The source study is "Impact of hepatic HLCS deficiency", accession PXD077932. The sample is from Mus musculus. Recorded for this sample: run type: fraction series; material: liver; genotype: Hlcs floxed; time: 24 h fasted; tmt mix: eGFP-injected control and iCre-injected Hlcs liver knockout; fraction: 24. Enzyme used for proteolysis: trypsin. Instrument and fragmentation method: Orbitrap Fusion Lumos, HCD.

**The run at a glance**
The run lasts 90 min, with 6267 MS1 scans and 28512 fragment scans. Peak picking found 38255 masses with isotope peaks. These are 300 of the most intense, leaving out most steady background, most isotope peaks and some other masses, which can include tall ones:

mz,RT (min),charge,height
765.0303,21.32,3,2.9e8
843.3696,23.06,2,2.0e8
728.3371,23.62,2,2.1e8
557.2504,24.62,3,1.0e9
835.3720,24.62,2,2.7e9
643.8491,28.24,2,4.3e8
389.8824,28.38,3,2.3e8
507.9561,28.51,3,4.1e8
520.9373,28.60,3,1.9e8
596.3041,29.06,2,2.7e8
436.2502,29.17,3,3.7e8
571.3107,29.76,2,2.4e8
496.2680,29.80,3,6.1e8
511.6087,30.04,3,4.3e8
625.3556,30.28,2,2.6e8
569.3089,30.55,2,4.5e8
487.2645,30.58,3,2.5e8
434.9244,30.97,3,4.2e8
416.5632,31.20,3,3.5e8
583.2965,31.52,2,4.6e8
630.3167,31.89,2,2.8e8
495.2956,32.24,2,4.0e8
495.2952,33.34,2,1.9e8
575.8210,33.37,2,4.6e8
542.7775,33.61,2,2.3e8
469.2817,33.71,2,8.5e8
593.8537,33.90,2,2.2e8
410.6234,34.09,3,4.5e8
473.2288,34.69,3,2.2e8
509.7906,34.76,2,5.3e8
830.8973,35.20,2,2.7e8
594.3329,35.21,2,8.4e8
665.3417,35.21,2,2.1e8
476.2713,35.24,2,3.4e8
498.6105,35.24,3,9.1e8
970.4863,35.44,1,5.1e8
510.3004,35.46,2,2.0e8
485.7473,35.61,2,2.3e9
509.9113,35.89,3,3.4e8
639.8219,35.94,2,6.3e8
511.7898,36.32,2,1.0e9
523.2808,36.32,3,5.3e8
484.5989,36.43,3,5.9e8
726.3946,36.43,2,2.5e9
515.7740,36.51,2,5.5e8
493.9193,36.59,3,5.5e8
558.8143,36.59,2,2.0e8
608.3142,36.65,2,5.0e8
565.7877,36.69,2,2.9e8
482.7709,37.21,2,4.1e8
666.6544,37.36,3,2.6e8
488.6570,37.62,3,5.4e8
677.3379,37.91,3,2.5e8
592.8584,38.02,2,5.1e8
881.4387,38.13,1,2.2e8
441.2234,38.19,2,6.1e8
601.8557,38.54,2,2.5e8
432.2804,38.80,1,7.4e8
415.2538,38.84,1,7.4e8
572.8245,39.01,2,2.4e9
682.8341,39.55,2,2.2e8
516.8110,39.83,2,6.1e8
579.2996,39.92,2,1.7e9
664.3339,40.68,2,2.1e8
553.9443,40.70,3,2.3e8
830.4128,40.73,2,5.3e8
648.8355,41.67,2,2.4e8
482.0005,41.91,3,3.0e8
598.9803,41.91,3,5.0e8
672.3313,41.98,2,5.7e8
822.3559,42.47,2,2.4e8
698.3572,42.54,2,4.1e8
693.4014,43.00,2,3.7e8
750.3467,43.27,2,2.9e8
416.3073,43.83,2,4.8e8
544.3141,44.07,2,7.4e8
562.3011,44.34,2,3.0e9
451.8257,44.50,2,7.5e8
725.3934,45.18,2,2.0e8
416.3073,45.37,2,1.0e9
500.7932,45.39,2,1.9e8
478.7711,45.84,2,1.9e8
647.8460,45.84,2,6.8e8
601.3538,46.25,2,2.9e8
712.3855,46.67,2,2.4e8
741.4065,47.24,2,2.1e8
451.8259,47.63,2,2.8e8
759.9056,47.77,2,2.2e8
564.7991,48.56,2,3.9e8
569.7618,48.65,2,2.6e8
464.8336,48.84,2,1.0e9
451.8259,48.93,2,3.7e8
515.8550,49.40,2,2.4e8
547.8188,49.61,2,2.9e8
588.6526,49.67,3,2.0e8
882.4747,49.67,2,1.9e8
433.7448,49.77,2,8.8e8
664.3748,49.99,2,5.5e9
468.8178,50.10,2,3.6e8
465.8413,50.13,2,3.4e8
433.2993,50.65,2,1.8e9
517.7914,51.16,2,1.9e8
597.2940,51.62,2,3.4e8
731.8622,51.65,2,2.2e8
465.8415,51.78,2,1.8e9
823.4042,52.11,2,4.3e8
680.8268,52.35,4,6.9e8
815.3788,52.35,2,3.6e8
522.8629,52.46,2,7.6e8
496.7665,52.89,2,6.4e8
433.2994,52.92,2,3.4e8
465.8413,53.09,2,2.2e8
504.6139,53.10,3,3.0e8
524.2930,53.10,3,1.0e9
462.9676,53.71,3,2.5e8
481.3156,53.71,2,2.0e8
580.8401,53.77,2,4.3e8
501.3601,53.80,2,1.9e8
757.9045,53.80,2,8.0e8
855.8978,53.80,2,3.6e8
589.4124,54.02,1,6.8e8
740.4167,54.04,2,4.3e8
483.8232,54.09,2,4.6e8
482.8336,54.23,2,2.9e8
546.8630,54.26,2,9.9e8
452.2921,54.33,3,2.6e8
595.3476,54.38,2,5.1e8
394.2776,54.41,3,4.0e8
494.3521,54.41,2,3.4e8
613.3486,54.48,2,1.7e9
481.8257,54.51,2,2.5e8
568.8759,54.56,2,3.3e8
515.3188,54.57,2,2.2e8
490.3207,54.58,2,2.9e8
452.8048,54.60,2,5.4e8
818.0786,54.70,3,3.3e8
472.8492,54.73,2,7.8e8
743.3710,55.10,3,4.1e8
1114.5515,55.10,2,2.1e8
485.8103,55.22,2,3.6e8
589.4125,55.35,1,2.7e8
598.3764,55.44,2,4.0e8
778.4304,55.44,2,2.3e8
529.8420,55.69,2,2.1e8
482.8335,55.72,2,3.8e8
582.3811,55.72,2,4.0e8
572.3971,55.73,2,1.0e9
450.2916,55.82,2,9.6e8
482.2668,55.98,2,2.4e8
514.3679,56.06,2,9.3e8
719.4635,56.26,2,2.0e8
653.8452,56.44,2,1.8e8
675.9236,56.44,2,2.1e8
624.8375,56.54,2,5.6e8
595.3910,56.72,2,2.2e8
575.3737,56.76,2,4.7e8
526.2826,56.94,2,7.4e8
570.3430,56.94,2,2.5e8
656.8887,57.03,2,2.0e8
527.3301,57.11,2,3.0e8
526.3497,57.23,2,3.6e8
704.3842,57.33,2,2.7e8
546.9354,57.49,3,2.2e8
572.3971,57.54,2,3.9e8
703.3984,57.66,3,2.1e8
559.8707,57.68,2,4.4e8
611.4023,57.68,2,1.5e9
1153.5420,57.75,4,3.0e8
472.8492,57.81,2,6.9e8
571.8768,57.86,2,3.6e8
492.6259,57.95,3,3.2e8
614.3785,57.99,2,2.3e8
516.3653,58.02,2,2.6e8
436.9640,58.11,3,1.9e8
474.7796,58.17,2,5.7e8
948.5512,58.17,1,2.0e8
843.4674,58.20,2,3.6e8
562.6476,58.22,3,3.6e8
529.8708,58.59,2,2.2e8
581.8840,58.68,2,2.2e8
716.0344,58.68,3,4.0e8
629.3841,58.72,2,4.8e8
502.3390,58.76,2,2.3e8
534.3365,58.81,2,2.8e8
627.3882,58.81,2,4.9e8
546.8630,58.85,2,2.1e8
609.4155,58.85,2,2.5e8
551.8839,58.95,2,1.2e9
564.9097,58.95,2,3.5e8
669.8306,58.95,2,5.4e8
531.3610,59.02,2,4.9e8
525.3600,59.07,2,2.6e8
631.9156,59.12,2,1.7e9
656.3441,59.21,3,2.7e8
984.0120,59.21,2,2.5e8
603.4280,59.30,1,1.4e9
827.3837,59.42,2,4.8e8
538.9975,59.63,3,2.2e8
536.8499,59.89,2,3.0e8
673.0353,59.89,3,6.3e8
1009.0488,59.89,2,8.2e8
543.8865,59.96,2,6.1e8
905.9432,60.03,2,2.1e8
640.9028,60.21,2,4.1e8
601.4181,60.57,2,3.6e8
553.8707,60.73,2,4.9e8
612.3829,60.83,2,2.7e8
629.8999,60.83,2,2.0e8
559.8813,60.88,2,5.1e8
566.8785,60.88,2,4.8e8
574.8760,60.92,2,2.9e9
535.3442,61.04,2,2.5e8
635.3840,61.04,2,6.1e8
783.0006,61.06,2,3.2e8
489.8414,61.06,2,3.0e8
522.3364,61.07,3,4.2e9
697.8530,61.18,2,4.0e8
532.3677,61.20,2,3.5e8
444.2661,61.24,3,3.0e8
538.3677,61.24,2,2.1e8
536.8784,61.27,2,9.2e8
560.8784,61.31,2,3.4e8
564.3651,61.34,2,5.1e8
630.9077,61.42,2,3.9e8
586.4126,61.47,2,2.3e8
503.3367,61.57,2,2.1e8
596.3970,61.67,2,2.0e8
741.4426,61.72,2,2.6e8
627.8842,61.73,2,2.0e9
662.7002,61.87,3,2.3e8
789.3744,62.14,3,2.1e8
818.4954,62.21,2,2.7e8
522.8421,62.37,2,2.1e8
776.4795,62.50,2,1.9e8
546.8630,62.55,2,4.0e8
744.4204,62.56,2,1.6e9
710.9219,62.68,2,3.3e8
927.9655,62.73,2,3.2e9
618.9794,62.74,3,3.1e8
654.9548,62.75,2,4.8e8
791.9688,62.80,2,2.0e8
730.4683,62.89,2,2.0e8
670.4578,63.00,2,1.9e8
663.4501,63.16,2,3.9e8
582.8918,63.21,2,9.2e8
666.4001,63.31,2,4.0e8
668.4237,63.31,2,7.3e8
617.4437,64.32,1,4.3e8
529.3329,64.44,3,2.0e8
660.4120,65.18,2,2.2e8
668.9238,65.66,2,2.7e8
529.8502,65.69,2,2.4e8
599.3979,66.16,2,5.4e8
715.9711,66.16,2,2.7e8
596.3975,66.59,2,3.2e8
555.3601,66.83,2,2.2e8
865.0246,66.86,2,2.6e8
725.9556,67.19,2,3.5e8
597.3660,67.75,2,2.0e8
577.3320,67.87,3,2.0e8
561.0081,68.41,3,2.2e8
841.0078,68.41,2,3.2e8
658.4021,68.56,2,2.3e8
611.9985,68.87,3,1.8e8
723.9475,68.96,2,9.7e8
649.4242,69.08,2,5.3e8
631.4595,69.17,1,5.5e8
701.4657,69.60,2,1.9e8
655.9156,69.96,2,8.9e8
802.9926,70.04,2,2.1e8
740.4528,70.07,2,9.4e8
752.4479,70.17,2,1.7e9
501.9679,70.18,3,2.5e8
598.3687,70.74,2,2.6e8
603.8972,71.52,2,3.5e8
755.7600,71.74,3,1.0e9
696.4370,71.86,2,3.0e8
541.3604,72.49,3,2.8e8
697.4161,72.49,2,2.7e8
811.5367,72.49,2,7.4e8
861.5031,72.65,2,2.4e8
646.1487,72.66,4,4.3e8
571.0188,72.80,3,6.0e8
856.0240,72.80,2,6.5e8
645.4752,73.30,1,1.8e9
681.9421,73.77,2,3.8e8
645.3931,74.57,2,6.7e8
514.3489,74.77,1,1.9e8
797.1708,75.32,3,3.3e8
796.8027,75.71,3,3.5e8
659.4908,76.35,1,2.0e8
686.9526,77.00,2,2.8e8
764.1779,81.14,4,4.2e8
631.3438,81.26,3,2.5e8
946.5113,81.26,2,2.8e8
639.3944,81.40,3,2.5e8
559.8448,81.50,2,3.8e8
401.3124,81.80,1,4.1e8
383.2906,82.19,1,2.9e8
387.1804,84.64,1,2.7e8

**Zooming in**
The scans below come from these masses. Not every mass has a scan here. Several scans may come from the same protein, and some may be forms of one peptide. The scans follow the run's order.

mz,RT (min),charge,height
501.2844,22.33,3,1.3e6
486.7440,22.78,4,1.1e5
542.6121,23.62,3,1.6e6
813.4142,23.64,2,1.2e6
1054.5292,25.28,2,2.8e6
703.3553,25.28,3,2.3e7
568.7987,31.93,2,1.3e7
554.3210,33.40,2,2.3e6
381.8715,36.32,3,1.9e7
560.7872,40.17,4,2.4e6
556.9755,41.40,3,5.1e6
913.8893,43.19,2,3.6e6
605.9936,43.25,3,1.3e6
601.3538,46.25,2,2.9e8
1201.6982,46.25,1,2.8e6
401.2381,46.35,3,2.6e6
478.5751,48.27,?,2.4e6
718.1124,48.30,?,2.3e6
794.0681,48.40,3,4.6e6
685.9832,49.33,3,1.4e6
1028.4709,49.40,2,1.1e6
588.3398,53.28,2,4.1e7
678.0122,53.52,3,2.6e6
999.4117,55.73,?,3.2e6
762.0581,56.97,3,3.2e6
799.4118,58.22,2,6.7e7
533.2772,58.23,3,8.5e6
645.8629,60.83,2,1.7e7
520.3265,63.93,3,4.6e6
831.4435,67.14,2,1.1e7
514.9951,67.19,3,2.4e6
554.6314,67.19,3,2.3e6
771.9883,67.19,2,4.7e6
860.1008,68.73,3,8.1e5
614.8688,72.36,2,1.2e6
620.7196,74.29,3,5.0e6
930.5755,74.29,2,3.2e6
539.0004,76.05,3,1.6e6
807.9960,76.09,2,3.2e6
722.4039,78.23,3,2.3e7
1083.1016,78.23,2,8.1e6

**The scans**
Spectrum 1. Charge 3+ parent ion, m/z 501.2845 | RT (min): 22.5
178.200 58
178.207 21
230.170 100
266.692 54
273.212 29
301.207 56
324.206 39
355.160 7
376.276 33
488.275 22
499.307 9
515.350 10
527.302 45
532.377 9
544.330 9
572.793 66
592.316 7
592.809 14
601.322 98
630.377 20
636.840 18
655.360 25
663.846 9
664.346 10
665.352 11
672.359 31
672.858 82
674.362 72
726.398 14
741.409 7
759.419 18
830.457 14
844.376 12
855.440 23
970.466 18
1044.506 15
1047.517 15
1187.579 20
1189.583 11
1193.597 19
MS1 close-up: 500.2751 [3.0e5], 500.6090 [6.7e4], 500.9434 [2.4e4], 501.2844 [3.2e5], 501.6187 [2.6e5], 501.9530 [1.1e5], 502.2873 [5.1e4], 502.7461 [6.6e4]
Candidates, best first:
1. (+229.16)-APEQAEDRK(+229.16) (secure, 99%)
From: Tetratricopeptide repeat protein 7A (Ttc7a, Q8BGB2)
Fragment ions:
230.170	whole tag
266.692	y2²⁺
273.212	a1
301.207	b1
324.206	y3²⁺
355.160	internal-PEQ
376.276	y1
488.275	y6²⁺
499.307	a3
515.350	y2-NH3
527.302	b3
532.377	y2
592.316	y8-H2O²⁺
592.809	y8-NH3²⁺
601.322	y8²⁺
630.377	y3-NH3
655.360	b4
726.398	b5
759.419	y4-NH3
830.457	y5-NH3
855.440	b6
970.466	b7

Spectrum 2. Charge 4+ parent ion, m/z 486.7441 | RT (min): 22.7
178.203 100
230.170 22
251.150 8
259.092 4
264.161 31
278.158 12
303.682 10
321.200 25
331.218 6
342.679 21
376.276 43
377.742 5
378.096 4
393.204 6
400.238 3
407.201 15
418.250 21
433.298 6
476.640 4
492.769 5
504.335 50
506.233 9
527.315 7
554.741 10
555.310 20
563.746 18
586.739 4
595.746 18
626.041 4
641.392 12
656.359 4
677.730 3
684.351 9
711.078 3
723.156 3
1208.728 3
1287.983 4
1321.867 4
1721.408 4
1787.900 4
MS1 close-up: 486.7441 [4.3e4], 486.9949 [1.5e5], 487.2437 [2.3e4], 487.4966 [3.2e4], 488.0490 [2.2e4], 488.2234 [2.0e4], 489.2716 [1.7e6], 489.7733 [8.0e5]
Candidates, best first:
1. (+229.16)-TSHEEM(+15.99)DDLHQK(+229.16) (secure, 99%)
From: GRIP and coiled-coil domain-containing protein 2 (Gcc2, Q8CHG3)
Fragment ions:
230.170	whole tag
251.150	internal-LH
259.092	internal-EE
278.158	b3²⁺
321.200	y3²⁺
331.218	b1
342.679	b4²⁺
376.276	y1
377.742	y4²⁺
378.096	internal-M(+15.99)DD
400.238	b2-H2O
407.201	b5²⁺
418.250	b2
492.769	y6²⁺
504.335	y2
527.315	a3
555.310	b3
586.739	b8-H2O²⁺
595.746	b8²⁺
641.392	y3
656.359	a4
684.351	b4

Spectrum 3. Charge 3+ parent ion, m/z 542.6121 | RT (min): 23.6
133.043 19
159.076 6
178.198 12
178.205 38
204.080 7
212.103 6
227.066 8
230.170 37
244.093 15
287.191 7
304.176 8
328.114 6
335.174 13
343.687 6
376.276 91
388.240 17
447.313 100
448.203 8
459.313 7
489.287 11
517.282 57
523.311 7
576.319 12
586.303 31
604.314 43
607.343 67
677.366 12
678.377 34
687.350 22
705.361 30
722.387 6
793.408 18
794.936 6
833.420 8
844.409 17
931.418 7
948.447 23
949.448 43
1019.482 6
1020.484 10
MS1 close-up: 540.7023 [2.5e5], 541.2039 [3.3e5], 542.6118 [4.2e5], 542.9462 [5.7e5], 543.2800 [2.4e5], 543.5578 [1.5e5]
Candidates, best first:
1. (+229.16)-GTESTQDAC(+57.02)AK(+229.16) (secure, 99%)
From: Ankyrin repeat and SAM domain-containing protein 1A (Anks1a, P59672) (or a close relative)
Fragment ions:
133.043	imm(C(cam))
230.170	whole tag
244.093	internal-QD
287.191	b1
304.176	y3²⁺
376.276	y1
388.240	b2
447.313	y2
489.287	a3
517.282	b3
576.319	a4
586.303	b4-H2O
604.314	b4
607.343	y3
677.366	a5
678.377	y4
687.350	b5-H2O
705.361	b5
793.408	y5
833.420	b6
931.418	b7-NH3
948.447	b7
1019.482	b8

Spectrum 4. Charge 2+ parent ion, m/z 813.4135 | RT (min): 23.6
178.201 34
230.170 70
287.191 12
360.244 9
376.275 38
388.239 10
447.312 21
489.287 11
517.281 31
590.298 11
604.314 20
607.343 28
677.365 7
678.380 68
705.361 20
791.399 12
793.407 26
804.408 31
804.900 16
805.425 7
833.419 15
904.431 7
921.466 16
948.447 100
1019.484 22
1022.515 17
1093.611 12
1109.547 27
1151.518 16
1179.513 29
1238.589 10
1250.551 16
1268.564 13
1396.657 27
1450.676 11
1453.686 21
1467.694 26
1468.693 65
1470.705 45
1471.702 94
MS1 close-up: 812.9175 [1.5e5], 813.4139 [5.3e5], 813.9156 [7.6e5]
The same neutral mass as scan 3, in a different charge state and at about the same time. Recurring here: that scan's b6, b7, b8, y1, y2, y3, y4 and y5.
Candidates, best first:
1. (+229.16)-GTESTQDAC(+57.02)AK(+229.16) (secure, 99%)
From: Ankyrin repeat and SAM domain-containing protein 1A (Anks1a, P59672) (or a close relative)
Fragment ions:
230.170	whole tag
287.191	b1
360.244	a2
376.275	y1
388.239	b2
447.312	y2
489.287	a3
517.281	b3
604.314	b4
607.343	y3
677.365	a5
678.380	y4
705.361	b5
793.407	y5
804.408	precursor-H2O²⁺
804.900	precursor-NH3²⁺
805.425	a6
833.419	b6
904.431	y6-NH3
921.466	y6
948.447	b7
1019.484	b8
1022.515	y7
1109.547	y8
1151.518	a9
1179.513	b9
1238.589	y9
1250.551	b10

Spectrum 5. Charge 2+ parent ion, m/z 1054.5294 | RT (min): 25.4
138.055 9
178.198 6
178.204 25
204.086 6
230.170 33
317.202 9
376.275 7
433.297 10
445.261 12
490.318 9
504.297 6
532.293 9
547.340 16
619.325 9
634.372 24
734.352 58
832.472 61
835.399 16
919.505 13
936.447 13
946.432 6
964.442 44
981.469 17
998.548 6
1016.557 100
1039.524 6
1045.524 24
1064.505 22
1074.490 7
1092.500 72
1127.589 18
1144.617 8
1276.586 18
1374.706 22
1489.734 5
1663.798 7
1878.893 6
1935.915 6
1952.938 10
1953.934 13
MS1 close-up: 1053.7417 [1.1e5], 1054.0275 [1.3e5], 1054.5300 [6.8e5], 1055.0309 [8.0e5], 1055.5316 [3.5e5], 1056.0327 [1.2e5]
Candidates, best first:
1. (+229.16)-SQSSDTEQPSPTSGGGK(+229.16) (secure, 99%)
From: Eukaryotic translation initiation factor 4B (Eif4b, Q8BGD9)
Fragment ions:
230.170	whole tag
317.202	b1
376.275	y1
433.297	y2
445.261	b2
490.318	y3
504.297	a3
532.293	b3
547.340	y4
619.325	b4
634.372	y5
734.352	b5
832.472	y7
835.399	b6
919.505	y8
936.447	a7
946.432	b7-H2O
964.442	b7
998.548	y9-H2O
1016.557	y9
1045.524	precursor-H2O²⁺
1064.505	a8
1074.490	b8-H2O
1092.500	b8
1127.589	y10-NH3
1144.617	y10
1276.586	b10
1374.706	y12
1489.734	y13
1663.798	y15

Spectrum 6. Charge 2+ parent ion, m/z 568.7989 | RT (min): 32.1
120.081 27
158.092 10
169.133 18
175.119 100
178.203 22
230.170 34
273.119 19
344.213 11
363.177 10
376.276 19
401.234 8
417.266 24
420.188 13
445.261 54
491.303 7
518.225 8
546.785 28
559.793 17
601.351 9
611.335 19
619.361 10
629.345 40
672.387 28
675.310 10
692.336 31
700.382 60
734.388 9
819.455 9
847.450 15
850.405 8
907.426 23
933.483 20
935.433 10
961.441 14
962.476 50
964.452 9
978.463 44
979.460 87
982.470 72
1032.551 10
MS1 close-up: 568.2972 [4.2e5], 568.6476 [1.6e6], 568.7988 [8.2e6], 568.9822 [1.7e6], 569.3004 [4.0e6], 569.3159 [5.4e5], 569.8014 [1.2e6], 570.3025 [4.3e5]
Candidates, best first:
1. (+229.16)-GGTPSAFDR (secure, 99%)
From: ATP-dependent 6-phosphofructokinase, muscle type (Pfkm, P47857) (or a close relative)
Fragment ions:
120.081	imm(F)
158.092	y1-NH3
175.119	y1
230.170	whole tag
273.119	y2-NH3
344.213	b2
417.266	a3
420.188	y3-NH3
445.261	b3
518.225	internal-PSAFD
559.793	precursor-H2O²⁺
601.351	a5
611.335	b5-H2O
629.345	b5
672.387	a6
675.310	y6-NH3
692.336	y6
700.382	b6
819.455	a7
847.450	b7
850.405	y8
962.476	b8

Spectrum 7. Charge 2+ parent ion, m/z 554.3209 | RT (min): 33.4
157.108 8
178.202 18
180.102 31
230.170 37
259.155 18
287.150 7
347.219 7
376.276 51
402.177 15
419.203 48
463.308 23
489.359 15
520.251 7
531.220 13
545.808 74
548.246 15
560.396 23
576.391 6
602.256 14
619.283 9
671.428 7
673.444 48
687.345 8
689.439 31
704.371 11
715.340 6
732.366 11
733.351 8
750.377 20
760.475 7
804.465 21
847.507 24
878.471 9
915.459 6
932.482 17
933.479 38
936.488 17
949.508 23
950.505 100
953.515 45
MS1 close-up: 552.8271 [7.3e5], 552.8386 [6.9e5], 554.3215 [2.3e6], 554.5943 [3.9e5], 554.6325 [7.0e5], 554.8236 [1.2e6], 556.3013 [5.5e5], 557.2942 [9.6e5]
Candidates, best first:
1. RFDEAIK(+229.16) (secure, 99%)
From: ATP-dependent 6-phosphofructokinase, muscle type (Pfkm, P47857)
Fragment ions:
230.170	whole tag
287.150	b2-NH3
376.276	y1
402.177	b3-NH3
419.203	b3
489.359	y2
520.251	a4
531.220	b4-NH3
545.808	precursor-NH3²⁺
548.246	b4
560.396	y3
602.256	b5-NH3
619.283	b5
671.428	y4-H2O
689.439	y4
704.371	a6
715.340	b6-NH3
732.366	b6
804.465	y5

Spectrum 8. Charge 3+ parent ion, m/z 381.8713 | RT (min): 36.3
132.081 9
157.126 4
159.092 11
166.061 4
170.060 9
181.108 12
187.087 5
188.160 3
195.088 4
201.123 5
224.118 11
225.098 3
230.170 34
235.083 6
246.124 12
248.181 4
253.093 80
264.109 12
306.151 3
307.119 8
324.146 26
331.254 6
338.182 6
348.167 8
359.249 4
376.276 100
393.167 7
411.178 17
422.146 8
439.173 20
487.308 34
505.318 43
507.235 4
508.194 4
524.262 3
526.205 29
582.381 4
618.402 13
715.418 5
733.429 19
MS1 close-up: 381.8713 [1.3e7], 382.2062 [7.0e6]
Candidates, best first:
1. SWHDIEK(+229.16) (secure, 98%)
From: Protein transport protein Sec23A (Sec23a, Q01405) (or a close relative)
Fragment ions:
159.092	imm(W)
225.098	internal-HD-CO
230.170	whole tag
246.124	a2
253.093	internal-HD
324.146	internal-WH
359.249	y1-NH3
376.276	y1
393.167	b3-H2O
411.178	b3
439.173	internal-WHD
487.308	y2-H2O
505.318	y2
508.194	b4-H2O
526.205	b4
618.402	y3
715.418	y4-H2O
733.429	y4

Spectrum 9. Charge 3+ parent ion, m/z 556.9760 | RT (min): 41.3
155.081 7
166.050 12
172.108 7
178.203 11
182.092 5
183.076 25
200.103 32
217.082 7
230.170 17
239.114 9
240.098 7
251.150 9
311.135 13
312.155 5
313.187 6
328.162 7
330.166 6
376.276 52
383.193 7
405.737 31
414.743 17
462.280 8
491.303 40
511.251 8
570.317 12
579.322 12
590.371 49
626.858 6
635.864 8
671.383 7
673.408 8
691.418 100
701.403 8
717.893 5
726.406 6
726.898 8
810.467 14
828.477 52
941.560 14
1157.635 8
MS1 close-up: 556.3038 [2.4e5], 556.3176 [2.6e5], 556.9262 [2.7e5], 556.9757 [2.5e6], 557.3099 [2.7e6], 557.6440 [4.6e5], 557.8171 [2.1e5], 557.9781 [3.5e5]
Candidates, best first:
1. AQQALSELHTVDK(+229.16) (secure, 99%)
From: E3 ubiquitin-protein ligase UBR4 (Ubr4, A2AN08)
Fragment ions:
172.108	a2
182.092	b2-H2O
183.076	b2-NH3
200.103	b2
217.082	internal-SE
230.170	whole tag
239.114	internal-HT
251.150	internal-LH
311.135	b3-NH3
312.155	internal-LSE-H2O
313.187	internal-QAL
328.162	b3
330.166	internal-LSE
376.276	y1
405.737	y5-H2O²⁺
414.743	y5²⁺
462.280	y6-H2O²⁺
491.303	y2
570.317	y8-H2O²⁺
579.322	y8²⁺
590.371	y3
626.858	y9-H2O²⁺
635.864	y9²⁺
671.383	y10²⁺
673.408	y4-H2O
691.418	y4
726.406	y11-H2O²⁺
726.898	y11-NH3²⁺
810.467	y5-H2O
828.477	y5
941.560	y6
1157.635	y8

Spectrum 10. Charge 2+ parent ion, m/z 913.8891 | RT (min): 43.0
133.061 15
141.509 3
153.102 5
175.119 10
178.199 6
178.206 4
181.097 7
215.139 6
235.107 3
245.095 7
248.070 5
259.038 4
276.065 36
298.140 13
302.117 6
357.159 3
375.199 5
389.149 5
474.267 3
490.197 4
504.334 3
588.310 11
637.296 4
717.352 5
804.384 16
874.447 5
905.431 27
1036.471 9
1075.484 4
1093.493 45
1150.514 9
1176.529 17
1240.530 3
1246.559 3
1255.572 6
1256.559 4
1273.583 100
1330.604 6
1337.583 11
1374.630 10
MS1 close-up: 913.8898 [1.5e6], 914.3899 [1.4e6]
Candidates, best first:
1. DC(+57.02)LTPM(+15.99)GMTSENVAER (secure, 99%)
From: 3-ketoacyl-CoA thiolase A, peroxisomal (Acaa1a, Q921H8)
Fragment ions:
175.119	y1
215.139	internal-LT
245.095	internal-PM(+15.99)
248.070	a2
276.065	b2
302.117	internal-PM(+15.99)G
375.199	y3
389.149	b3
474.267	y4
490.197	b4
588.310	y5
717.352	y6
804.384	y7
905.431	y8
1036.471	y9
1075.484	y10-H2O
1093.493	y10
1176.529	y11-CH4SO
1240.530	y11
1273.583	y12-CH4SO
1337.583	y12
1374.630	y13-CH4SO

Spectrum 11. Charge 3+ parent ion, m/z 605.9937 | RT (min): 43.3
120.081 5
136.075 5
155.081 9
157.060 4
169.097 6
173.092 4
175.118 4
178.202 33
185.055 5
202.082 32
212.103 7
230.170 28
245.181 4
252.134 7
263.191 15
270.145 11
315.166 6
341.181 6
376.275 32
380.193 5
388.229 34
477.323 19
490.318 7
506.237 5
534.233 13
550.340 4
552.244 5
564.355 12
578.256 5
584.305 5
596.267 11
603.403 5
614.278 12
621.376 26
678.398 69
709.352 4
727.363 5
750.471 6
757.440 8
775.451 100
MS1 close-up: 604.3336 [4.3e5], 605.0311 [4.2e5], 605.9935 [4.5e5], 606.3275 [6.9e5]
Candidates, best first:
1. SNLPATAGSEIPGGSTK(+229.16) (secure, 99%)
From: Tight junction protein 2 (Tjp2, Q9Z0U1)
Fragment ions:
155.081	internal-PG
169.097	internal-PA
173.092	internal-AT
185.055	b2-NH3
202.082	b2
212.103	internal-PGG
230.170	whole tag
252.134	internal-PAT-H2O
270.145	internal-PAT
315.166	b3
341.181	internal-PATA
376.275	y1
388.229	y6²⁺
477.323	y2
564.355	y3
584.305	b6
621.376	y4
678.398	y5
757.440	y6-H2O
775.451	y6

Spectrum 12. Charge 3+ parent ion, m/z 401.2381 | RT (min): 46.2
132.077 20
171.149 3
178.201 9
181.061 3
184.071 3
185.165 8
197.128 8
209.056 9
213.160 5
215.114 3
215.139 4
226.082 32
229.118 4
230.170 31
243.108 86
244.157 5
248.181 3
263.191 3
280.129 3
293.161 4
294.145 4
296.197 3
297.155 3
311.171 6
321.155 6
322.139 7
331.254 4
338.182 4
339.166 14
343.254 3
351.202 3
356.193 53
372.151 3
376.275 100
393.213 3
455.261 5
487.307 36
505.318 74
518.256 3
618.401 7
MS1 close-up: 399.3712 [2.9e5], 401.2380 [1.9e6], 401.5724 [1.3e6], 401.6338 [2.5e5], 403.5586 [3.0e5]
Candidates, best first:
1. NQLVEIEK(+229.16) (secure, 99%)
From: Haptoglobin (Hp, Q61646)
Fragment ions:
185.165	internal-LV-CO
213.160	internal-LV
215.114	a2
226.082	b2-NH3
229.118	internal-VE
230.170	whole tag
243.108	b2
244.157	y2-H2O²⁺
338.182	b3-H2O
339.166	b3-NH3
356.193	b3
376.275	y1
455.261	b4
487.307	y2-H2O
505.318	y2
618.401	y3

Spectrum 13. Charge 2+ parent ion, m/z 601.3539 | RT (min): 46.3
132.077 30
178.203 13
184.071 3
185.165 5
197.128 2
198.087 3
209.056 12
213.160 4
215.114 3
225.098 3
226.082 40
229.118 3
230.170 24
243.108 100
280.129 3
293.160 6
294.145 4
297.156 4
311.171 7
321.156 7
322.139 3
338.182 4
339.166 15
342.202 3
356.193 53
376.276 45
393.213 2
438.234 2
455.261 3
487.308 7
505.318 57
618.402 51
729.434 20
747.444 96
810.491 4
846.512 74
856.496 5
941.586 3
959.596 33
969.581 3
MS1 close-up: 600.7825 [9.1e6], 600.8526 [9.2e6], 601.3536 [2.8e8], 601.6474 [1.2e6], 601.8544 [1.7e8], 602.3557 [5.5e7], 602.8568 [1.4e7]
The same neutral mass as scan 12, at another charge and at about the same time. Shared peaks include that scan's b2, b3, b4, y1, y2 and y3.
Candidates, best first:
1. NQLVEIEK(+229.16) (secure, 99%)
From: Haptoglobin (Hp, Q61646)
Fragment ions:
185.165	internal-LV-CO
213.160	internal-LV
215.114	a2
225.098	b2-H2O
226.082	b2-NH3
229.118	internal-VE
230.170	whole tag
243.108	b2
338.182	b3-H2O
339.166	b3-NH3
342.202	internal-LVE
356.193	b3
376.276	y1
438.234	b4-NH3
455.261	b4
487.308	y2-H2O
505.318	y2
618.402	y3
729.434	y4-H2O
747.444	y4
846.512	y5
941.586	y6-H2O
959.596	y6

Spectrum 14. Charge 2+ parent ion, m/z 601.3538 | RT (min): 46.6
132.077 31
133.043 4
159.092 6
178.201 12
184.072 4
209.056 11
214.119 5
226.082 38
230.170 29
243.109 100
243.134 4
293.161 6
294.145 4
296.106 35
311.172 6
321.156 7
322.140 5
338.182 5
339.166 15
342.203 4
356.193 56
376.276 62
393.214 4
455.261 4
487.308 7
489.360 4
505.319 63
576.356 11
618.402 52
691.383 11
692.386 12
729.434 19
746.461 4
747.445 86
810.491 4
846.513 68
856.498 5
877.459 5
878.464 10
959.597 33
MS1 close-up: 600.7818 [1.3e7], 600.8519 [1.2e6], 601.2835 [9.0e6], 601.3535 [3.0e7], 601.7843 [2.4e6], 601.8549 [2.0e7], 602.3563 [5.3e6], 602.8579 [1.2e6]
The same precursor as scan 13 and at about the same time. Shared peaks include scan 13's b3, b4, y1, y2, y3, y4, y5 and y6.
Candidates, best first:
1. NQLVEIEK(+229.16) (secure, 99%)
From: Haptoglobin (Hp, Q61646)
Fragment ions:
226.082	b2-NH3
230.170	whole tag
243.109	b2
243.134	internal-EI
338.182	b3-H2O
339.166	b3-NH3
342.203	internal-LVE
356.193	b3
376.276	y1
455.261	b4
487.308	y2-H2O
505.319	y2
618.402	y3
729.434	y4-H2O
747.445	y4
846.513	y5
959.597	y6

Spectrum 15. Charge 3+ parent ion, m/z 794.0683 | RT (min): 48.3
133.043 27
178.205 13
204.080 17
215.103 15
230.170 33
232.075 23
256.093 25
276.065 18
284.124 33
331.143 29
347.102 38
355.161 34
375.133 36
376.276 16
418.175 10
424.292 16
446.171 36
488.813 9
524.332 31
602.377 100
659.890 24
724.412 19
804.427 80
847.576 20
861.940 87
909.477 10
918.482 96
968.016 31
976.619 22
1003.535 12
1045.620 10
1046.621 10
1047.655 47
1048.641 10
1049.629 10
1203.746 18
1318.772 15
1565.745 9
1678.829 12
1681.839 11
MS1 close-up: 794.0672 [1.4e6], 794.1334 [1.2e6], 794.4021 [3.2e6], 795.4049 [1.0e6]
Candidates, best first:
1. VDC(+57.02)AVLDC(+57.02)EDGVAENK(+229.16)K(+229.16) (secure, 99%)
From: Citramalyl-CoA lyase, mitochondrial (Clybl, Q8R4N0)
Fragment ions:
133.043	imm(C(cam))
204.080	internal-C(+57.02)A-CO
215.103	b2
230.170	whole tag
232.075	internal-C(+57.02)A
276.065	internal-DC(+57.02)
331.143	internal-C(+57.02)AV
347.102	internal-DC(+57.02)A
375.133	b3
376.276	y1
418.175	a4
424.292	y3²⁺
446.171	b4
488.813	y4²⁺
524.332	y5²⁺
602.377	y7²⁺
659.890	y8²⁺
724.412	y9²⁺
804.427	y10²⁺
847.576	y3
861.940	y11²⁺
909.477	y12-H2O²⁺
918.482	y12²⁺
968.016	y13²⁺
976.619	y4
1003.535	y14²⁺
1047.655	y5
1203.746	y7
1318.772	y8

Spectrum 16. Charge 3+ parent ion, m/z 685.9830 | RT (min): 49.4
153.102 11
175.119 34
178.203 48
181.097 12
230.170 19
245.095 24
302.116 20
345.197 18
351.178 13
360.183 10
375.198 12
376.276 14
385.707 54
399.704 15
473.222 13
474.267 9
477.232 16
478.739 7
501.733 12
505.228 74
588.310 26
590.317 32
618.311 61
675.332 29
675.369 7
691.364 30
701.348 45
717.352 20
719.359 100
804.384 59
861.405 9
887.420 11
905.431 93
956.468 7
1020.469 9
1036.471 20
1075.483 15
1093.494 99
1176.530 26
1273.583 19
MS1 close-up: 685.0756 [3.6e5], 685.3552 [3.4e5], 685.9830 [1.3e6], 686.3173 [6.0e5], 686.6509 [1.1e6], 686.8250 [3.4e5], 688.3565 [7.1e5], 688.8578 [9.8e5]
Against scan 10, the neutral mass is about 229.16 Da heavier. Shared peaks include scan 10's y3, y4, y5, y6, y7, y8, y9 and y10. Moved by the same mass: scan 10's b2 to 505.228, b3 to 618.311, b4 to 719.359.
Candidates, best first:
1. (+229.16)-DC(+57.02)LTPM(+15.99)GMTSENVAER (secure, 99%)
From: 3-ketoacyl-CoA thiolase A, peroxisomal (Acaa1a, Q921H8)
Fragment ions:
175.119	y1
230.170	whole tag
245.095	internal-PM(+15.99)
302.116	internal-PM(+15.99)G
345.197	b1
375.198	y3
474.267	y4
477.232	a2
505.228	b2
588.310	y5
590.317	a3
618.311	b3
691.364	a4
701.348	b4-H2O
717.352	y6
719.359	b4
804.384	y7
887.420	y8-H2O
905.431	y8
956.468	b7-CH4SO
1020.469	b7
1036.471	y9
1075.483	y10-H2O
1093.494	y10
1176.530	y11-CH4SO
1273.583	y12-CH4SO

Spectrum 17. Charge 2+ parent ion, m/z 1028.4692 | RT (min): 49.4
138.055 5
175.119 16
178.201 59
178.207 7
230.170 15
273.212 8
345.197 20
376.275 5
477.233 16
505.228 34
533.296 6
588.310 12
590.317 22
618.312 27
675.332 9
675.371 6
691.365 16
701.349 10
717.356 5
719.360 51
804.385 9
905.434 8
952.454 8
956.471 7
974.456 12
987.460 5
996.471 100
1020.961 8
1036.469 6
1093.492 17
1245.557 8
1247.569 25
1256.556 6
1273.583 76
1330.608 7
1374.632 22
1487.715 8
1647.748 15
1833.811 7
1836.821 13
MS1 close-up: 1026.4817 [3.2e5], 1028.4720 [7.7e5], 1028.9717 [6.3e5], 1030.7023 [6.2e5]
The same neutral mass as scan 16, in a different charge state and at about the same time. Recurring here: that scan's b4, y1, y5, y6, y7, y8, y9 and y10.
Candidates, best first:
1. (+229.16)-DC(+57.02)LTPM(+15.99)GMTSENVAER (secure, 99%)
From: 3-ketoacyl-CoA thiolase A, peroxisomal (Acaa1a, Q921H8)
Fragment ions:
175.119	y1
230.170	whole tag
345.197	b1
477.233	a2
505.228	b2
588.310	y5
590.317	a3
618.312	b3
691.365	a4
701.349	b4-H2O
717.356	y6
719.360	b4
804.385	y7
905.434	y8
956.471	b7-CH4SO
996.471	precursor-CH4SO²⁺
1036.469	y9
1093.492	y10
1273.583	y12-CH4SO
1374.632	y13-CH4SO
1487.715	y14-CH4SO
1647.748	y15-CH4SO

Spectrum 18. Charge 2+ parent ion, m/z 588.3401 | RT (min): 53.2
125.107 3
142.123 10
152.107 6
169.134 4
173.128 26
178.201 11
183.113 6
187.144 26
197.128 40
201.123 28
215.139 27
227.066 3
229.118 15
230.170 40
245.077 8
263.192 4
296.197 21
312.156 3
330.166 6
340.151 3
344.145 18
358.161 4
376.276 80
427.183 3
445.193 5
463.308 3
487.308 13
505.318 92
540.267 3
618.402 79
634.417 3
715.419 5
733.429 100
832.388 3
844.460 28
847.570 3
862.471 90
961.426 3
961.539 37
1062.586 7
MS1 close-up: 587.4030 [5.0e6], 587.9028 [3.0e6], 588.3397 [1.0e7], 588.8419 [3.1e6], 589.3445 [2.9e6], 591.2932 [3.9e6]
Candidates, best first:
1. LTVEDLEK(+229.16) (secure, 99%)
From: Microtubule-associated protein RP/EB family member 1 (Mapre1, Q61166)
Fragment ions:
173.128	internal-TV-CO
183.113	internal-TV-H2O
187.144	a2
197.128	b2-H2O
201.123	internal-TV
215.139	b2
227.066	internal-ED-H2O
229.118	internal-VE
230.170	whole tag
245.077	internal-ED
296.197	b3-H2O
312.156	internal-TVE-H2O
330.166	internal-TVE
340.151	internal-EDL-H2O
344.145	internal-VED
358.161	internal-EDL
376.276	y1
445.193	internal-TVED
487.308	y2-H2O
505.318	y2
540.267	b5-H2O
618.402	y3
715.419	y4-H2O
733.429	y4
844.460	y5-H2O
862.471	y5
961.539	y6
1062.586	y7

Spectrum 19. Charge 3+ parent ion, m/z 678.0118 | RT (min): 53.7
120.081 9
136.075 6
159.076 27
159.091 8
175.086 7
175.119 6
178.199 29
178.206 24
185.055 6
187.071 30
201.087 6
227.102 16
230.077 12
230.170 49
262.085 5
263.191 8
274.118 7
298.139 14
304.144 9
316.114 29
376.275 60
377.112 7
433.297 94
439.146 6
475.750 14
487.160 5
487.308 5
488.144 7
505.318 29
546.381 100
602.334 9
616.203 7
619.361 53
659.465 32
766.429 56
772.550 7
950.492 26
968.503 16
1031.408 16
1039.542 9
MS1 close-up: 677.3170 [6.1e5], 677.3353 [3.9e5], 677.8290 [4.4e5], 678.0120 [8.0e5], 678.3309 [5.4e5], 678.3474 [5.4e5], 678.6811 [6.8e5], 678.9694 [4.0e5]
Candidates, best first:
1. DNPEATQQM(+15.99)NDLIIGK(+229.16) (probable, 90%)
From: E3 ubiquitin-protein ligase UBR4 (Ubr4, A2AN08)
Fragment ions:
201.087	internal-EA
227.102	internal-PE
230.077	b2
230.170	whole tag
262.085	internal-M(+15.99)N
298.139	internal-PEA
376.275	y1
377.112	internal-M(+15.99)ND
433.297	y2
439.146	b4-NH3
546.381	y3
659.465	y4
772.550	y5
950.492	y15-NH3²⁺
1031.408	b9

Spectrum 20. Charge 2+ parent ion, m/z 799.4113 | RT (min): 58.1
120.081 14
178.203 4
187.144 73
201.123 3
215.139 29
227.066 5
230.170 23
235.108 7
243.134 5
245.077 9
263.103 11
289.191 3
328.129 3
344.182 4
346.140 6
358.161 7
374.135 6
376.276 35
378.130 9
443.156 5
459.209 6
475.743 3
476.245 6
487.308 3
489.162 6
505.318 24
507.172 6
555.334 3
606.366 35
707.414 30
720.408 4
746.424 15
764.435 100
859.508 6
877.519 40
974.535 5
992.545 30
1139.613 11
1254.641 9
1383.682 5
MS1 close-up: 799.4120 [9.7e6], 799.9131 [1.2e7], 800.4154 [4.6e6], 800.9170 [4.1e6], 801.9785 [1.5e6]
Candidates, best first:
1. TLEDFDLGTTEK(+229.16) (secure, 99%)
From: Citramalyl-CoA lyase, mitochondrial (Clybl, Q8R4N0)
Fragment ions:
120.081	imm(F)
187.144	a2
215.139	b2
227.066	internal-ED-H2O
230.170	whole tag
235.108	internal-DF-CO
243.134	internal-LE
245.077	internal-ED
263.103	internal-DF
344.182	b3
358.161	internal-LED
376.276	y1
378.130	internal-DFD
459.209	b4
487.308	y2-H2O
505.318	y2
507.172	internal-EDFD
606.366	y3
707.414	y4
746.424	y5-H2O
764.435	y5
859.508	y6-H2O
877.519	y6
974.535	y7-H2O
992.545	y7
1139.613	y8
1254.641	y9
1383.682	y10

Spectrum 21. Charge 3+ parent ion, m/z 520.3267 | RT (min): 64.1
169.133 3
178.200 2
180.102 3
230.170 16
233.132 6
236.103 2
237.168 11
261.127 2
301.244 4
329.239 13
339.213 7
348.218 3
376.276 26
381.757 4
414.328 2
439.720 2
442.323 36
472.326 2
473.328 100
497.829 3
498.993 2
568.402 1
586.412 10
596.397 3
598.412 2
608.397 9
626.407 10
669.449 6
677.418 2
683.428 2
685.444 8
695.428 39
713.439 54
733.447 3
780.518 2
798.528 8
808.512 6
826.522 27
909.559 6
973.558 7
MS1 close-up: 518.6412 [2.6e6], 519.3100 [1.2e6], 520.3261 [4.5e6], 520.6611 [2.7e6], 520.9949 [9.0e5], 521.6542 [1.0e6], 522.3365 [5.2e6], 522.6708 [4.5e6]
Candidates, best first:
1. (+229.16)-VLPSSLM(+15.99)LPK(+229.16) (secure, 99%)
From: Citramalyl-CoA lyase, mitochondrial (Clybl, Q8R4N0)
Fragment ions:
230.170	whole tag
233.132	internal-LM(+15.99)-CO
237.168	y2²⁺
261.127	internal-LM(+15.99)
301.244	a1
329.239	b1
376.276	y1
414.328	a2
442.323	b2
473.328	y2
498.993	precursor-CH4SO³⁺
568.402	y3-H2O
586.412	y3
598.412	a4
608.397	b4-H2O
626.407	b4
669.449	y4-CH4SO
685.444	a5
695.428	b5-H2O
713.439	b5
733.447	y4
798.528	a6
808.512	b6-H2O
826.522	b6
909.559	b7-CH4SO
973.558	b7

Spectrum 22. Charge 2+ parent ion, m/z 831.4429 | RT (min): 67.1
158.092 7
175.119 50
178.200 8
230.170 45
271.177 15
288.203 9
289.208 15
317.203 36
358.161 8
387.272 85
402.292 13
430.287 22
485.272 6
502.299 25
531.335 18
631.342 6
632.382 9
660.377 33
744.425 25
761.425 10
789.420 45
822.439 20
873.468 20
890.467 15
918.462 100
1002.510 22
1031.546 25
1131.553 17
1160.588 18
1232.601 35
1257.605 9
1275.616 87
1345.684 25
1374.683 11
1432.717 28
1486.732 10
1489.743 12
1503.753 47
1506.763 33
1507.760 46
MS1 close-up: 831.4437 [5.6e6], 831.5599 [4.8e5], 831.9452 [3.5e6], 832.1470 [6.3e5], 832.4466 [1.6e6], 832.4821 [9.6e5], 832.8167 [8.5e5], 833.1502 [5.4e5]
Candidates, best first:
1. (+229.16)-SLTEEEIEDVLR (secure, 99%)
From: Arylamine N-acetyltransferase 2 (Nat2, P50295)
Fragment ions:
158.092	y1-NH3
175.119	y1
230.170	whole tag
271.177	y2-NH3
288.203	y2
289.208	a1
317.203	b1
358.161	internal-IED
387.272	y3
402.292	a2
430.287	b2
485.272	y4-NH3
502.299	y4
531.335	b3
631.342	y5
632.382	a4
660.377	b4
744.425	y6
761.425	a5
789.420	b5
822.439	precursor-H2O²⁺
873.468	y7
890.467	a6
918.462	b6
1002.510	y8
1031.546	b7
1131.553	y9
1160.588	b8
1232.601	y10
1257.605	b9-H2O
1275.616	b9
1345.684	y11
1374.683	b10

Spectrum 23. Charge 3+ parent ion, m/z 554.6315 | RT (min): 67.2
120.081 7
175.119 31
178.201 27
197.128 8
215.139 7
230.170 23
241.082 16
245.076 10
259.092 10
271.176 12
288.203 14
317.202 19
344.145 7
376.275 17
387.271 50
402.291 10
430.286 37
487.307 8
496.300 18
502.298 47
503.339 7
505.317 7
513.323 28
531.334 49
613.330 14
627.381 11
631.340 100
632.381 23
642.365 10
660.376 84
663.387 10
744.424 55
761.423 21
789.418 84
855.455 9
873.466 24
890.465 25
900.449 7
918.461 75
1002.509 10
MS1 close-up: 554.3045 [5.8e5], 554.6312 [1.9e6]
Same neutral mass as scan 22, at another charge and at about the same time. Shared peaks include that scan's y1, y2, y3, y4, y5, y6, y7 and y8.
Candidates, best first:
1. (+229.16)-SLTEEEIEDVLR (secure, 99%)
From: Arylamine N-acetyltransferase 2 (Nat2, P50295)
Fragment ions:
175.119	y1
197.128	internal-LT-H2O
215.139	internal-LT
230.170	whole tag
241.082	internal-EE-H2O
245.076	internal-ED
259.092	internal-EE
271.176	y2-NH3
288.203	y2
317.202	b1
344.145	internal-EDV
387.271	y3
402.291	a2
430.286	b2
502.298	y4
503.339	a3
513.323	b3-H2O
531.334	b3
613.330	y5-H2O
631.340	y5
632.381	a4
642.365	b4-H2O
660.376	b4
744.424	y6
761.423	a5
789.418	b5
855.455	y7-H2O
873.466	y7
890.465	a6
900.449	b6-H2O
918.461	b6
1002.509	y8

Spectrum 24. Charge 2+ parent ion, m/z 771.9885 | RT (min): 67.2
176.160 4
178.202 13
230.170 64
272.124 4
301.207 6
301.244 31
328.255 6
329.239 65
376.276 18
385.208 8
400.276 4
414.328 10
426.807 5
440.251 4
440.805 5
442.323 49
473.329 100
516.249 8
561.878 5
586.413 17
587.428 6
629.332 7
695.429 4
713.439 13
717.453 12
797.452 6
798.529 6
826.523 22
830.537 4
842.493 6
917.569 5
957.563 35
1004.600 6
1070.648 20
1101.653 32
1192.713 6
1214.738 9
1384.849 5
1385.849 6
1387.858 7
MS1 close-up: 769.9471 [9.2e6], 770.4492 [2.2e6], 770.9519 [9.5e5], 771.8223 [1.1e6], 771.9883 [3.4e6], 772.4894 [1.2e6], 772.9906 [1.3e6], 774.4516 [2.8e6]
Compared with scan 21, this peptide measures about 16.00 Da lighter. Shared peaks include scan 21's b1, b2, b5, b6, y1, y2 and y3. Shifted by that mass: that scan's b7 to 957.563, y4 to 717.453.
Candidates, best first:
1. (+229.16)-VLPSSLMLPK(+229.16) (secure, 99%)
From: Citramalyl-CoA lyase, mitochondrial (Clybl, Q8R4N0)
Fragment ions:
230.170	whole tag
272.124	internal-PSS
301.244	a1
329.239	b1
376.276	y1
385.208	internal-LPSS
414.328	a2
442.323	b2
473.329	y2
516.249	internal-PSSLM
586.413	y3
629.332	internal-PSSLML
695.429	b5-H2O
713.439	b5
717.453	y4
798.529	a6
826.523	b6
830.537	y5
917.569	y6
957.563	b7
1004.600	y7
1070.648	b8
1101.653	y8
1214.738	y9

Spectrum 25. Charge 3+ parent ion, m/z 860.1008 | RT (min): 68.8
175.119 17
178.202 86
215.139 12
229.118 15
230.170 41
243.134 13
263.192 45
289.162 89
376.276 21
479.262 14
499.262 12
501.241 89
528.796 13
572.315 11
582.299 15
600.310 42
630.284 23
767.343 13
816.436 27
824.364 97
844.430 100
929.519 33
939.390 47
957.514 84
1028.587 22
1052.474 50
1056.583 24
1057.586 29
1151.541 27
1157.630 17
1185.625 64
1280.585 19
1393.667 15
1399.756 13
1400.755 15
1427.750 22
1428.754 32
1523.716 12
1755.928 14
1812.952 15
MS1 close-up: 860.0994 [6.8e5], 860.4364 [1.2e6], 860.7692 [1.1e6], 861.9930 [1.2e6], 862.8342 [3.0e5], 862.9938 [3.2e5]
Candidates, best first:
1. RDVQTPFLVELEVLDGHEPDGGR (secure, 99%)
From: Peroxisomal succinyl-coenzyme A thioesterase (Acot4, Q8BWN8)
Fragment ions:
175.119	y1
215.139	internal-EL-CO
229.118	internal-VE
243.134	internal-EL
289.162	y3
479.262	b8²⁺
499.262	b4
501.241	y5
528.796	b9²⁺
572.315	a5
582.299	b5-H2O
600.310	b5
630.284	y6
767.343	y7
816.436	a7
824.364	y8
844.430	b7
929.519	a8
939.390	y9
957.514	b8
1028.587	a9
1052.474	y10
1056.583	b9
1057.586	b9 M+1
1151.541	y11
1157.630	a10
1185.625	b10
1280.585	y12
1393.667	y13
1399.756	a12
1400.755	a12 M+1
1427.750	b12
1428.754	b12 M+1

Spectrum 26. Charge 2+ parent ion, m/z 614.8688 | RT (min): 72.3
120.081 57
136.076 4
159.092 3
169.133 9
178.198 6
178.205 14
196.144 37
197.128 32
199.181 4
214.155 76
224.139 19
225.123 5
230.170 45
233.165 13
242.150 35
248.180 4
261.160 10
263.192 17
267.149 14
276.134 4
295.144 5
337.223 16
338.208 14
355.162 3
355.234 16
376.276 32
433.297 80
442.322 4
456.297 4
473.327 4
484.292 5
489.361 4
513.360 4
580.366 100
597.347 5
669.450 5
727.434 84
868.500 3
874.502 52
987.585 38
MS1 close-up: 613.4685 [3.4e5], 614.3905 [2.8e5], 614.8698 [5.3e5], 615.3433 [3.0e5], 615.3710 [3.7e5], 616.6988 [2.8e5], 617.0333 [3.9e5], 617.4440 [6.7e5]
Candidates, best first:
1. QILFFFGK(+229.16) (secure, 99%)
From: Peroxisomal succinyl-coenzyme A thioesterase (Acot4, Q8BWN8)
Fragment ions:
120.081	imm(F)
214.155	a2
224.139	b2-H2O
225.123	b2-NH3
230.170	whole tag
233.165	internal-LF-CO
242.150	b2
261.160	internal-LF
267.149	internal-FF-CO
295.144	internal-FF
337.223	b3-H2O
338.208	b3-NH3
355.234	b3
376.276	y1
433.297	y2
484.292	b4-H2O
580.366	y3
727.434	y4
874.502	y5
987.585	y6

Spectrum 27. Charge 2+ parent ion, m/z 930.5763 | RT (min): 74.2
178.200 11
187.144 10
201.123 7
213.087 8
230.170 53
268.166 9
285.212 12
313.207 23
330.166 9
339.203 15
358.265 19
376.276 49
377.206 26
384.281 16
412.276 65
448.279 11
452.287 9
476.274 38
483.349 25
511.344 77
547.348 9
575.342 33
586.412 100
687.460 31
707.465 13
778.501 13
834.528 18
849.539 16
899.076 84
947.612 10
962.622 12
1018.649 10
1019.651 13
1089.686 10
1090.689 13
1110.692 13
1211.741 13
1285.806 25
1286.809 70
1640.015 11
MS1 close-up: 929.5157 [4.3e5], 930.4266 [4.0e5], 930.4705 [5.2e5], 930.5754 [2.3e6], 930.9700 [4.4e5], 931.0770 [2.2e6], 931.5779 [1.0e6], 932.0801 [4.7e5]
Candidates, best first:
1. (+229.16)-M(+15.99)VVPVAALFTPLK(+229.16) (secure, 99%)
From: Protein transport protein Sec23A (Sec23a, Q01405)
Fragment ions:
230.170	whole tag
268.166	internal-PVA
339.203	internal-PVAA
358.265	y1-H2O
376.276	y1
377.206	b1
412.276	b2-CH4SO
448.279	a2
452.287	internal-PVAAL
476.274	b2
511.344	b3-CH4SO
547.348	a3
575.342	b3
586.412	y3
687.460	y4
707.465	b5-CH4SO
778.501	b6-CH4SO
834.528	y5
849.539	b7-CH4SO
947.612	y6
962.622	b8-CH4SO
1018.649	y7
1089.686	y8
1090.689	y8 M+1
1285.806	y10

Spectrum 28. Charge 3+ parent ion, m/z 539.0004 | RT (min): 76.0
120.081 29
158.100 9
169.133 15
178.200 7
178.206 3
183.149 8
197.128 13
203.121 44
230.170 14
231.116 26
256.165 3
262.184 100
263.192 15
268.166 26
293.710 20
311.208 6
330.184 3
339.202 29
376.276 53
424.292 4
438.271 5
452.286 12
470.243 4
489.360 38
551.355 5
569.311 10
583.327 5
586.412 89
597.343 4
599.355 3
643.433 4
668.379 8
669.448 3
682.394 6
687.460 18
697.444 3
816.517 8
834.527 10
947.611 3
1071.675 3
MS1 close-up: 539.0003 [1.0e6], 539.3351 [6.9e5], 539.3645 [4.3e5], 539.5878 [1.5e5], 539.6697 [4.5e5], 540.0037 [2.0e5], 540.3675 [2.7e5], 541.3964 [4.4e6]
Relative to scan 27, this peptide measures about 245.16 Da lighter. Recurring here: scan 27's y1, y3, y4, y5 and y6. Shifted by that mass: that scan's b2 to 231.116, b3 to 330.184.
Candidates, best first:
1. MVVPVAALFTPLK(+229.16) (secure, 99%)
From: Protein transport protein Sec23A (Sec23a, Q01405)
Fragment ions:
120.081	imm(F)
169.133	internal-VP-CO
197.128	internal-VP
203.121	a2
230.170	whole tag
231.116	b2
256.165	internal-AAL
268.166	internal-PVA
293.710	y3²⁺
330.184	b3
339.202	internal-PVAA
376.276	y1
452.286	internal-PVAAL
489.360	y2
586.412	y3
597.343	b6
599.355	internal-PVAALF
668.379	b7
669.448	y4-H2O
687.460	y4
816.517	y5-H2O
834.527	y5
947.611	y6
1071.675	y8-H2O

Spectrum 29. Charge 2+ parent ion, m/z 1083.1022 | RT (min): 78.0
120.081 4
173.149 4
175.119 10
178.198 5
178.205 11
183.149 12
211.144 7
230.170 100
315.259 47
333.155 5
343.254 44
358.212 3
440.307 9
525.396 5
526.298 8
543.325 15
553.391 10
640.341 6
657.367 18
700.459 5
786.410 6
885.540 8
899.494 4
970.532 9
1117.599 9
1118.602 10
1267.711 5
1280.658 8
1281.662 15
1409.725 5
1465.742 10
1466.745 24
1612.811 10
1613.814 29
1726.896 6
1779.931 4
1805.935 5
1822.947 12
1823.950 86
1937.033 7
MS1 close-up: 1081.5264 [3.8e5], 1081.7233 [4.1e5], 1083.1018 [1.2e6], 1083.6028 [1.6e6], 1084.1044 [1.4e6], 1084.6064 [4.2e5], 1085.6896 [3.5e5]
Candidates, best first:
1. (+229.16)-LPIFGQYFALENPGTIR (secure, 99%)
From: Mitochondrial amidoxime-reducing component 1 (Mtarc1, Q9CW42)
Fragment ions:
120.081	imm(F)
175.119	y1
183.149	internal-PI-CO
211.144	internal-PI
230.170	whole tag
315.259	a1
333.155	internal-FGQ
343.254	b1
358.212	internal-PIF
440.307	b2
525.396	a3
526.298	y5-NH3
543.325	y5
553.391	b3
640.341	y6-NH3
657.367	y6
700.459	b4
786.410	y7
885.540	b6
899.494	y8
970.532	y9
1117.599	y10
1118.602	y10 M+1
1280.658	y11
1465.742	y13
1612.811	y14
1805.935	y16-NH3
1822.947	y16

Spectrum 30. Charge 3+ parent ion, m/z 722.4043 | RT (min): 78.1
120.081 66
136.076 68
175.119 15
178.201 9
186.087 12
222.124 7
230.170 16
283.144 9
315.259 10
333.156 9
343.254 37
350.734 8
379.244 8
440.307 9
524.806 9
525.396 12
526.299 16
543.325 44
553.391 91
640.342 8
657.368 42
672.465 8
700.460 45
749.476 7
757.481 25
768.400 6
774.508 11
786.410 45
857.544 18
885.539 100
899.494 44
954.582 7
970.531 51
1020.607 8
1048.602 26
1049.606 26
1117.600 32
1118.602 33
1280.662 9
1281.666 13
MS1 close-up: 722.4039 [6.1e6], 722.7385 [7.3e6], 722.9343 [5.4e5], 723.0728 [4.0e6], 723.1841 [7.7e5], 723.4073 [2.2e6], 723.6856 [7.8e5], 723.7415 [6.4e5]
Same neutral mass as scan 29, at another charge and at about the same time. The peaks in common include that scan's y1, y5, y6, y7, y8, y9, y10 and y11.
Candidates, best first:
1. (+229.16)-LPIFGQYFALENPGTIR (secure, 99%)
From: Mitochondrial amidoxime-reducing component 1 (Mtarc1, Q9CW42)
Fragment ions:
120.081	imm(F)
136.076	imm(Y)
175.119	y1
186.087	internal-GQ
230.170	whole tag
315.259	a1
333.156	internal-FGQ
343.254	b1
440.307	b2
525.396	a3
526.299	y5-NH3
543.325	y5
553.391	b3
640.342	y6-NH3
657.368	y6
672.465	a4
700.460	b4
757.481	b5
768.400	y7-H2O
786.410	y7
857.544	a6
885.539	b6
899.494	y8
970.531	y9
1020.607	a7
1048.602	b7
1049.606	b7 M+1
1117.600	y10
1118.602	y10 M+1
1280.662	y11
1281.666	y11 M+1

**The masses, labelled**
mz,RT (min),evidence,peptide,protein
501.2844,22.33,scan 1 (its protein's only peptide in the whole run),(+229.16)-APEQAEDRK(+229.16),Ttc7a (rests on one peptide)
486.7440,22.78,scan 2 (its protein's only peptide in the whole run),(+229.16)-TSHEEM(+15.99)DDLHQK(+229.16),Gcc2 (rests on one peptide)
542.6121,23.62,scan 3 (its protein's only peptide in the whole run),(+229.16)-GTESTQDAC(+57.02)AK(+229.16),Anks1a (or a close relative) (rests on one peptide)
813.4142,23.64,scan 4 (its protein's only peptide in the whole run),(+229.16)-GTESTQDAC(+57.02)AK(+229.16),Anks1a (or a close relative) (rests on one peptide)
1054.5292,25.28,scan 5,(+229.16)-SQSSDTEQPSPTSGGGK(+229.16),Eif4b
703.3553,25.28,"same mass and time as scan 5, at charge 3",(+229.16)-SQSSDTEQPSPTSGGGK(+229.16),Eif4b
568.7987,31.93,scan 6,(+229.16)-GGTPSAFDR,Pfkm (or a close relative)
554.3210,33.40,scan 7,RFDEAIK(+229.16),Pfkm
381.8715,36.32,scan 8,SWHDIEK(+229.16),Sec23a (or a close relative)
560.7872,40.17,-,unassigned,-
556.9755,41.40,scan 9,AQQALSELHTVDK(+229.16),Ubr4
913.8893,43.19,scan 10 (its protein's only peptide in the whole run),DC(+57.02)LTPM(+15.99)GMTSENVAER,Acaa1a (rests on one peptide)
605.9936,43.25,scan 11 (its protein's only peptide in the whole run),SNLPATAGSEIPGGSTK(+229.16),Tjp2 (rests on one peptide)
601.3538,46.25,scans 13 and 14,NQLVEIEK(+229.16),Hp
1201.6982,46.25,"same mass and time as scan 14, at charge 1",NQLVEIEK(+229.16),Hp
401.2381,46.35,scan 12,NQLVEIEK(+229.16),Hp
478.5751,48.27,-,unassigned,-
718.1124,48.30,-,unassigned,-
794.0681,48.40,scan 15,VDC(+57.02)AVLDC(+57.02)EDGVAENK(+229.16)K(+229.16),Clybl
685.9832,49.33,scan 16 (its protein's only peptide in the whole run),(+229.16)-DC(+57.02)LTPM(+15.99)GMTSENVAER,Acaa1a (rests on one peptide)
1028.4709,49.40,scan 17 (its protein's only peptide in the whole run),(+229.16)-DC(+57.02)LTPM(+15.99)GMTSENVAER,Acaa1a (rests on one peptide)
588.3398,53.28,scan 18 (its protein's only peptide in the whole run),LTVEDLEK(+229.16),Mapre1 (rests on one peptide)
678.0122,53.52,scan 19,DNPEATQQM(+15.99)NDLIIGK(+229.16),Ubr4
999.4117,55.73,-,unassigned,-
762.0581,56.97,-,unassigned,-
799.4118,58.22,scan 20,TLEDFDLGTTEK(+229.16),Clybl
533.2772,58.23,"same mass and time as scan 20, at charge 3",TLEDFDLGTTEK(+229.16),Clybl
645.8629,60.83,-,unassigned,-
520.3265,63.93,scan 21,(+229.16)-VLPSSLM(+15.99)LPK(+229.16),Clybl
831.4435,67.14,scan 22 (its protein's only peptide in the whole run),(+229.16)-SLTEEEIEDVLR,Nat2 (rests on one peptide)
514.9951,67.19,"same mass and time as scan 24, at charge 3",(+229.16)-VLPSSLMLPK(+229.16),Clybl
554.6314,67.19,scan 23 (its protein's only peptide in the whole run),(+229.16)-SLTEEEIEDVLR,Nat2 (rests on one peptide)
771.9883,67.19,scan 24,(+229.16)-VLPSSLMLPK(+229.16),Clybl
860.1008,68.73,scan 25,RDVQTPFLVELEVLDGHEPDGGR,Acot4
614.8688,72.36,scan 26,QILFFFGK(+229.16),Acot4
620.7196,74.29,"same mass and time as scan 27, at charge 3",(+229.16)-M(+15.99)VVPVAALFTPLK(+229.16),Sec23a
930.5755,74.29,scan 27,(+229.16)-M(+15.99)VVPVAALFTPLK(+229.16),Sec23a
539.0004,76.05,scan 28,MVVPVAALFTPLK(+229.16),Sec23a
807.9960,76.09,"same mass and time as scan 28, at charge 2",MVVPVAALFTPLK(+229.16),Sec23a
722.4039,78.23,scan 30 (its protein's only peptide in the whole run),(+229.16)-LPIFGQYFALENPGTIR,Mtarc1 (rests on one peptide)
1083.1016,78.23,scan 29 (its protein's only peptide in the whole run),(+229.16)-LPIFGQYFALENPGTIR,Mtarc1 (rests on one peptide)

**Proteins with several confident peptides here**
- Scans 6 and 7: 2 peptides of ATP-dependent 6-phosphofructokinase, muscle type (Pfkm, P47857). These scans cover residues 302-310 and 366-372 of its 780 residues. 1 of the peptides could also come from a close relative.
- Scans 8, 27 and 28: 2 peptides of Protein transport protein Sec23A (Sec23a, Q01405). These scans cover residues 34-46 and 312-318 of its 765 residues. 1 of the peptides could also come from a close relative.
- Scans 9 and 19: 2 peptides of E3 ubiquitin-protein ligase UBR4 (Ubr4, A2AN08). These scans cover residues 1836-1848 and 3932-3947 of its 5180 residues.
- Scans 15, 20, 21 and 24: 3 peptides of Citramalyl-CoA lyase, mitochondrial (Clybl, Q8R4N0). These scans cover residues 65-81, 91-102 and 126-135 of its 338 residues.
- Scans 25 and 26: 2 peptides of Peroxisomal succinyl-coenzyme A thioesterase (Acot4, Q8BWN8). These scans cover residues 96-118 and 401-408 of its 421 residues.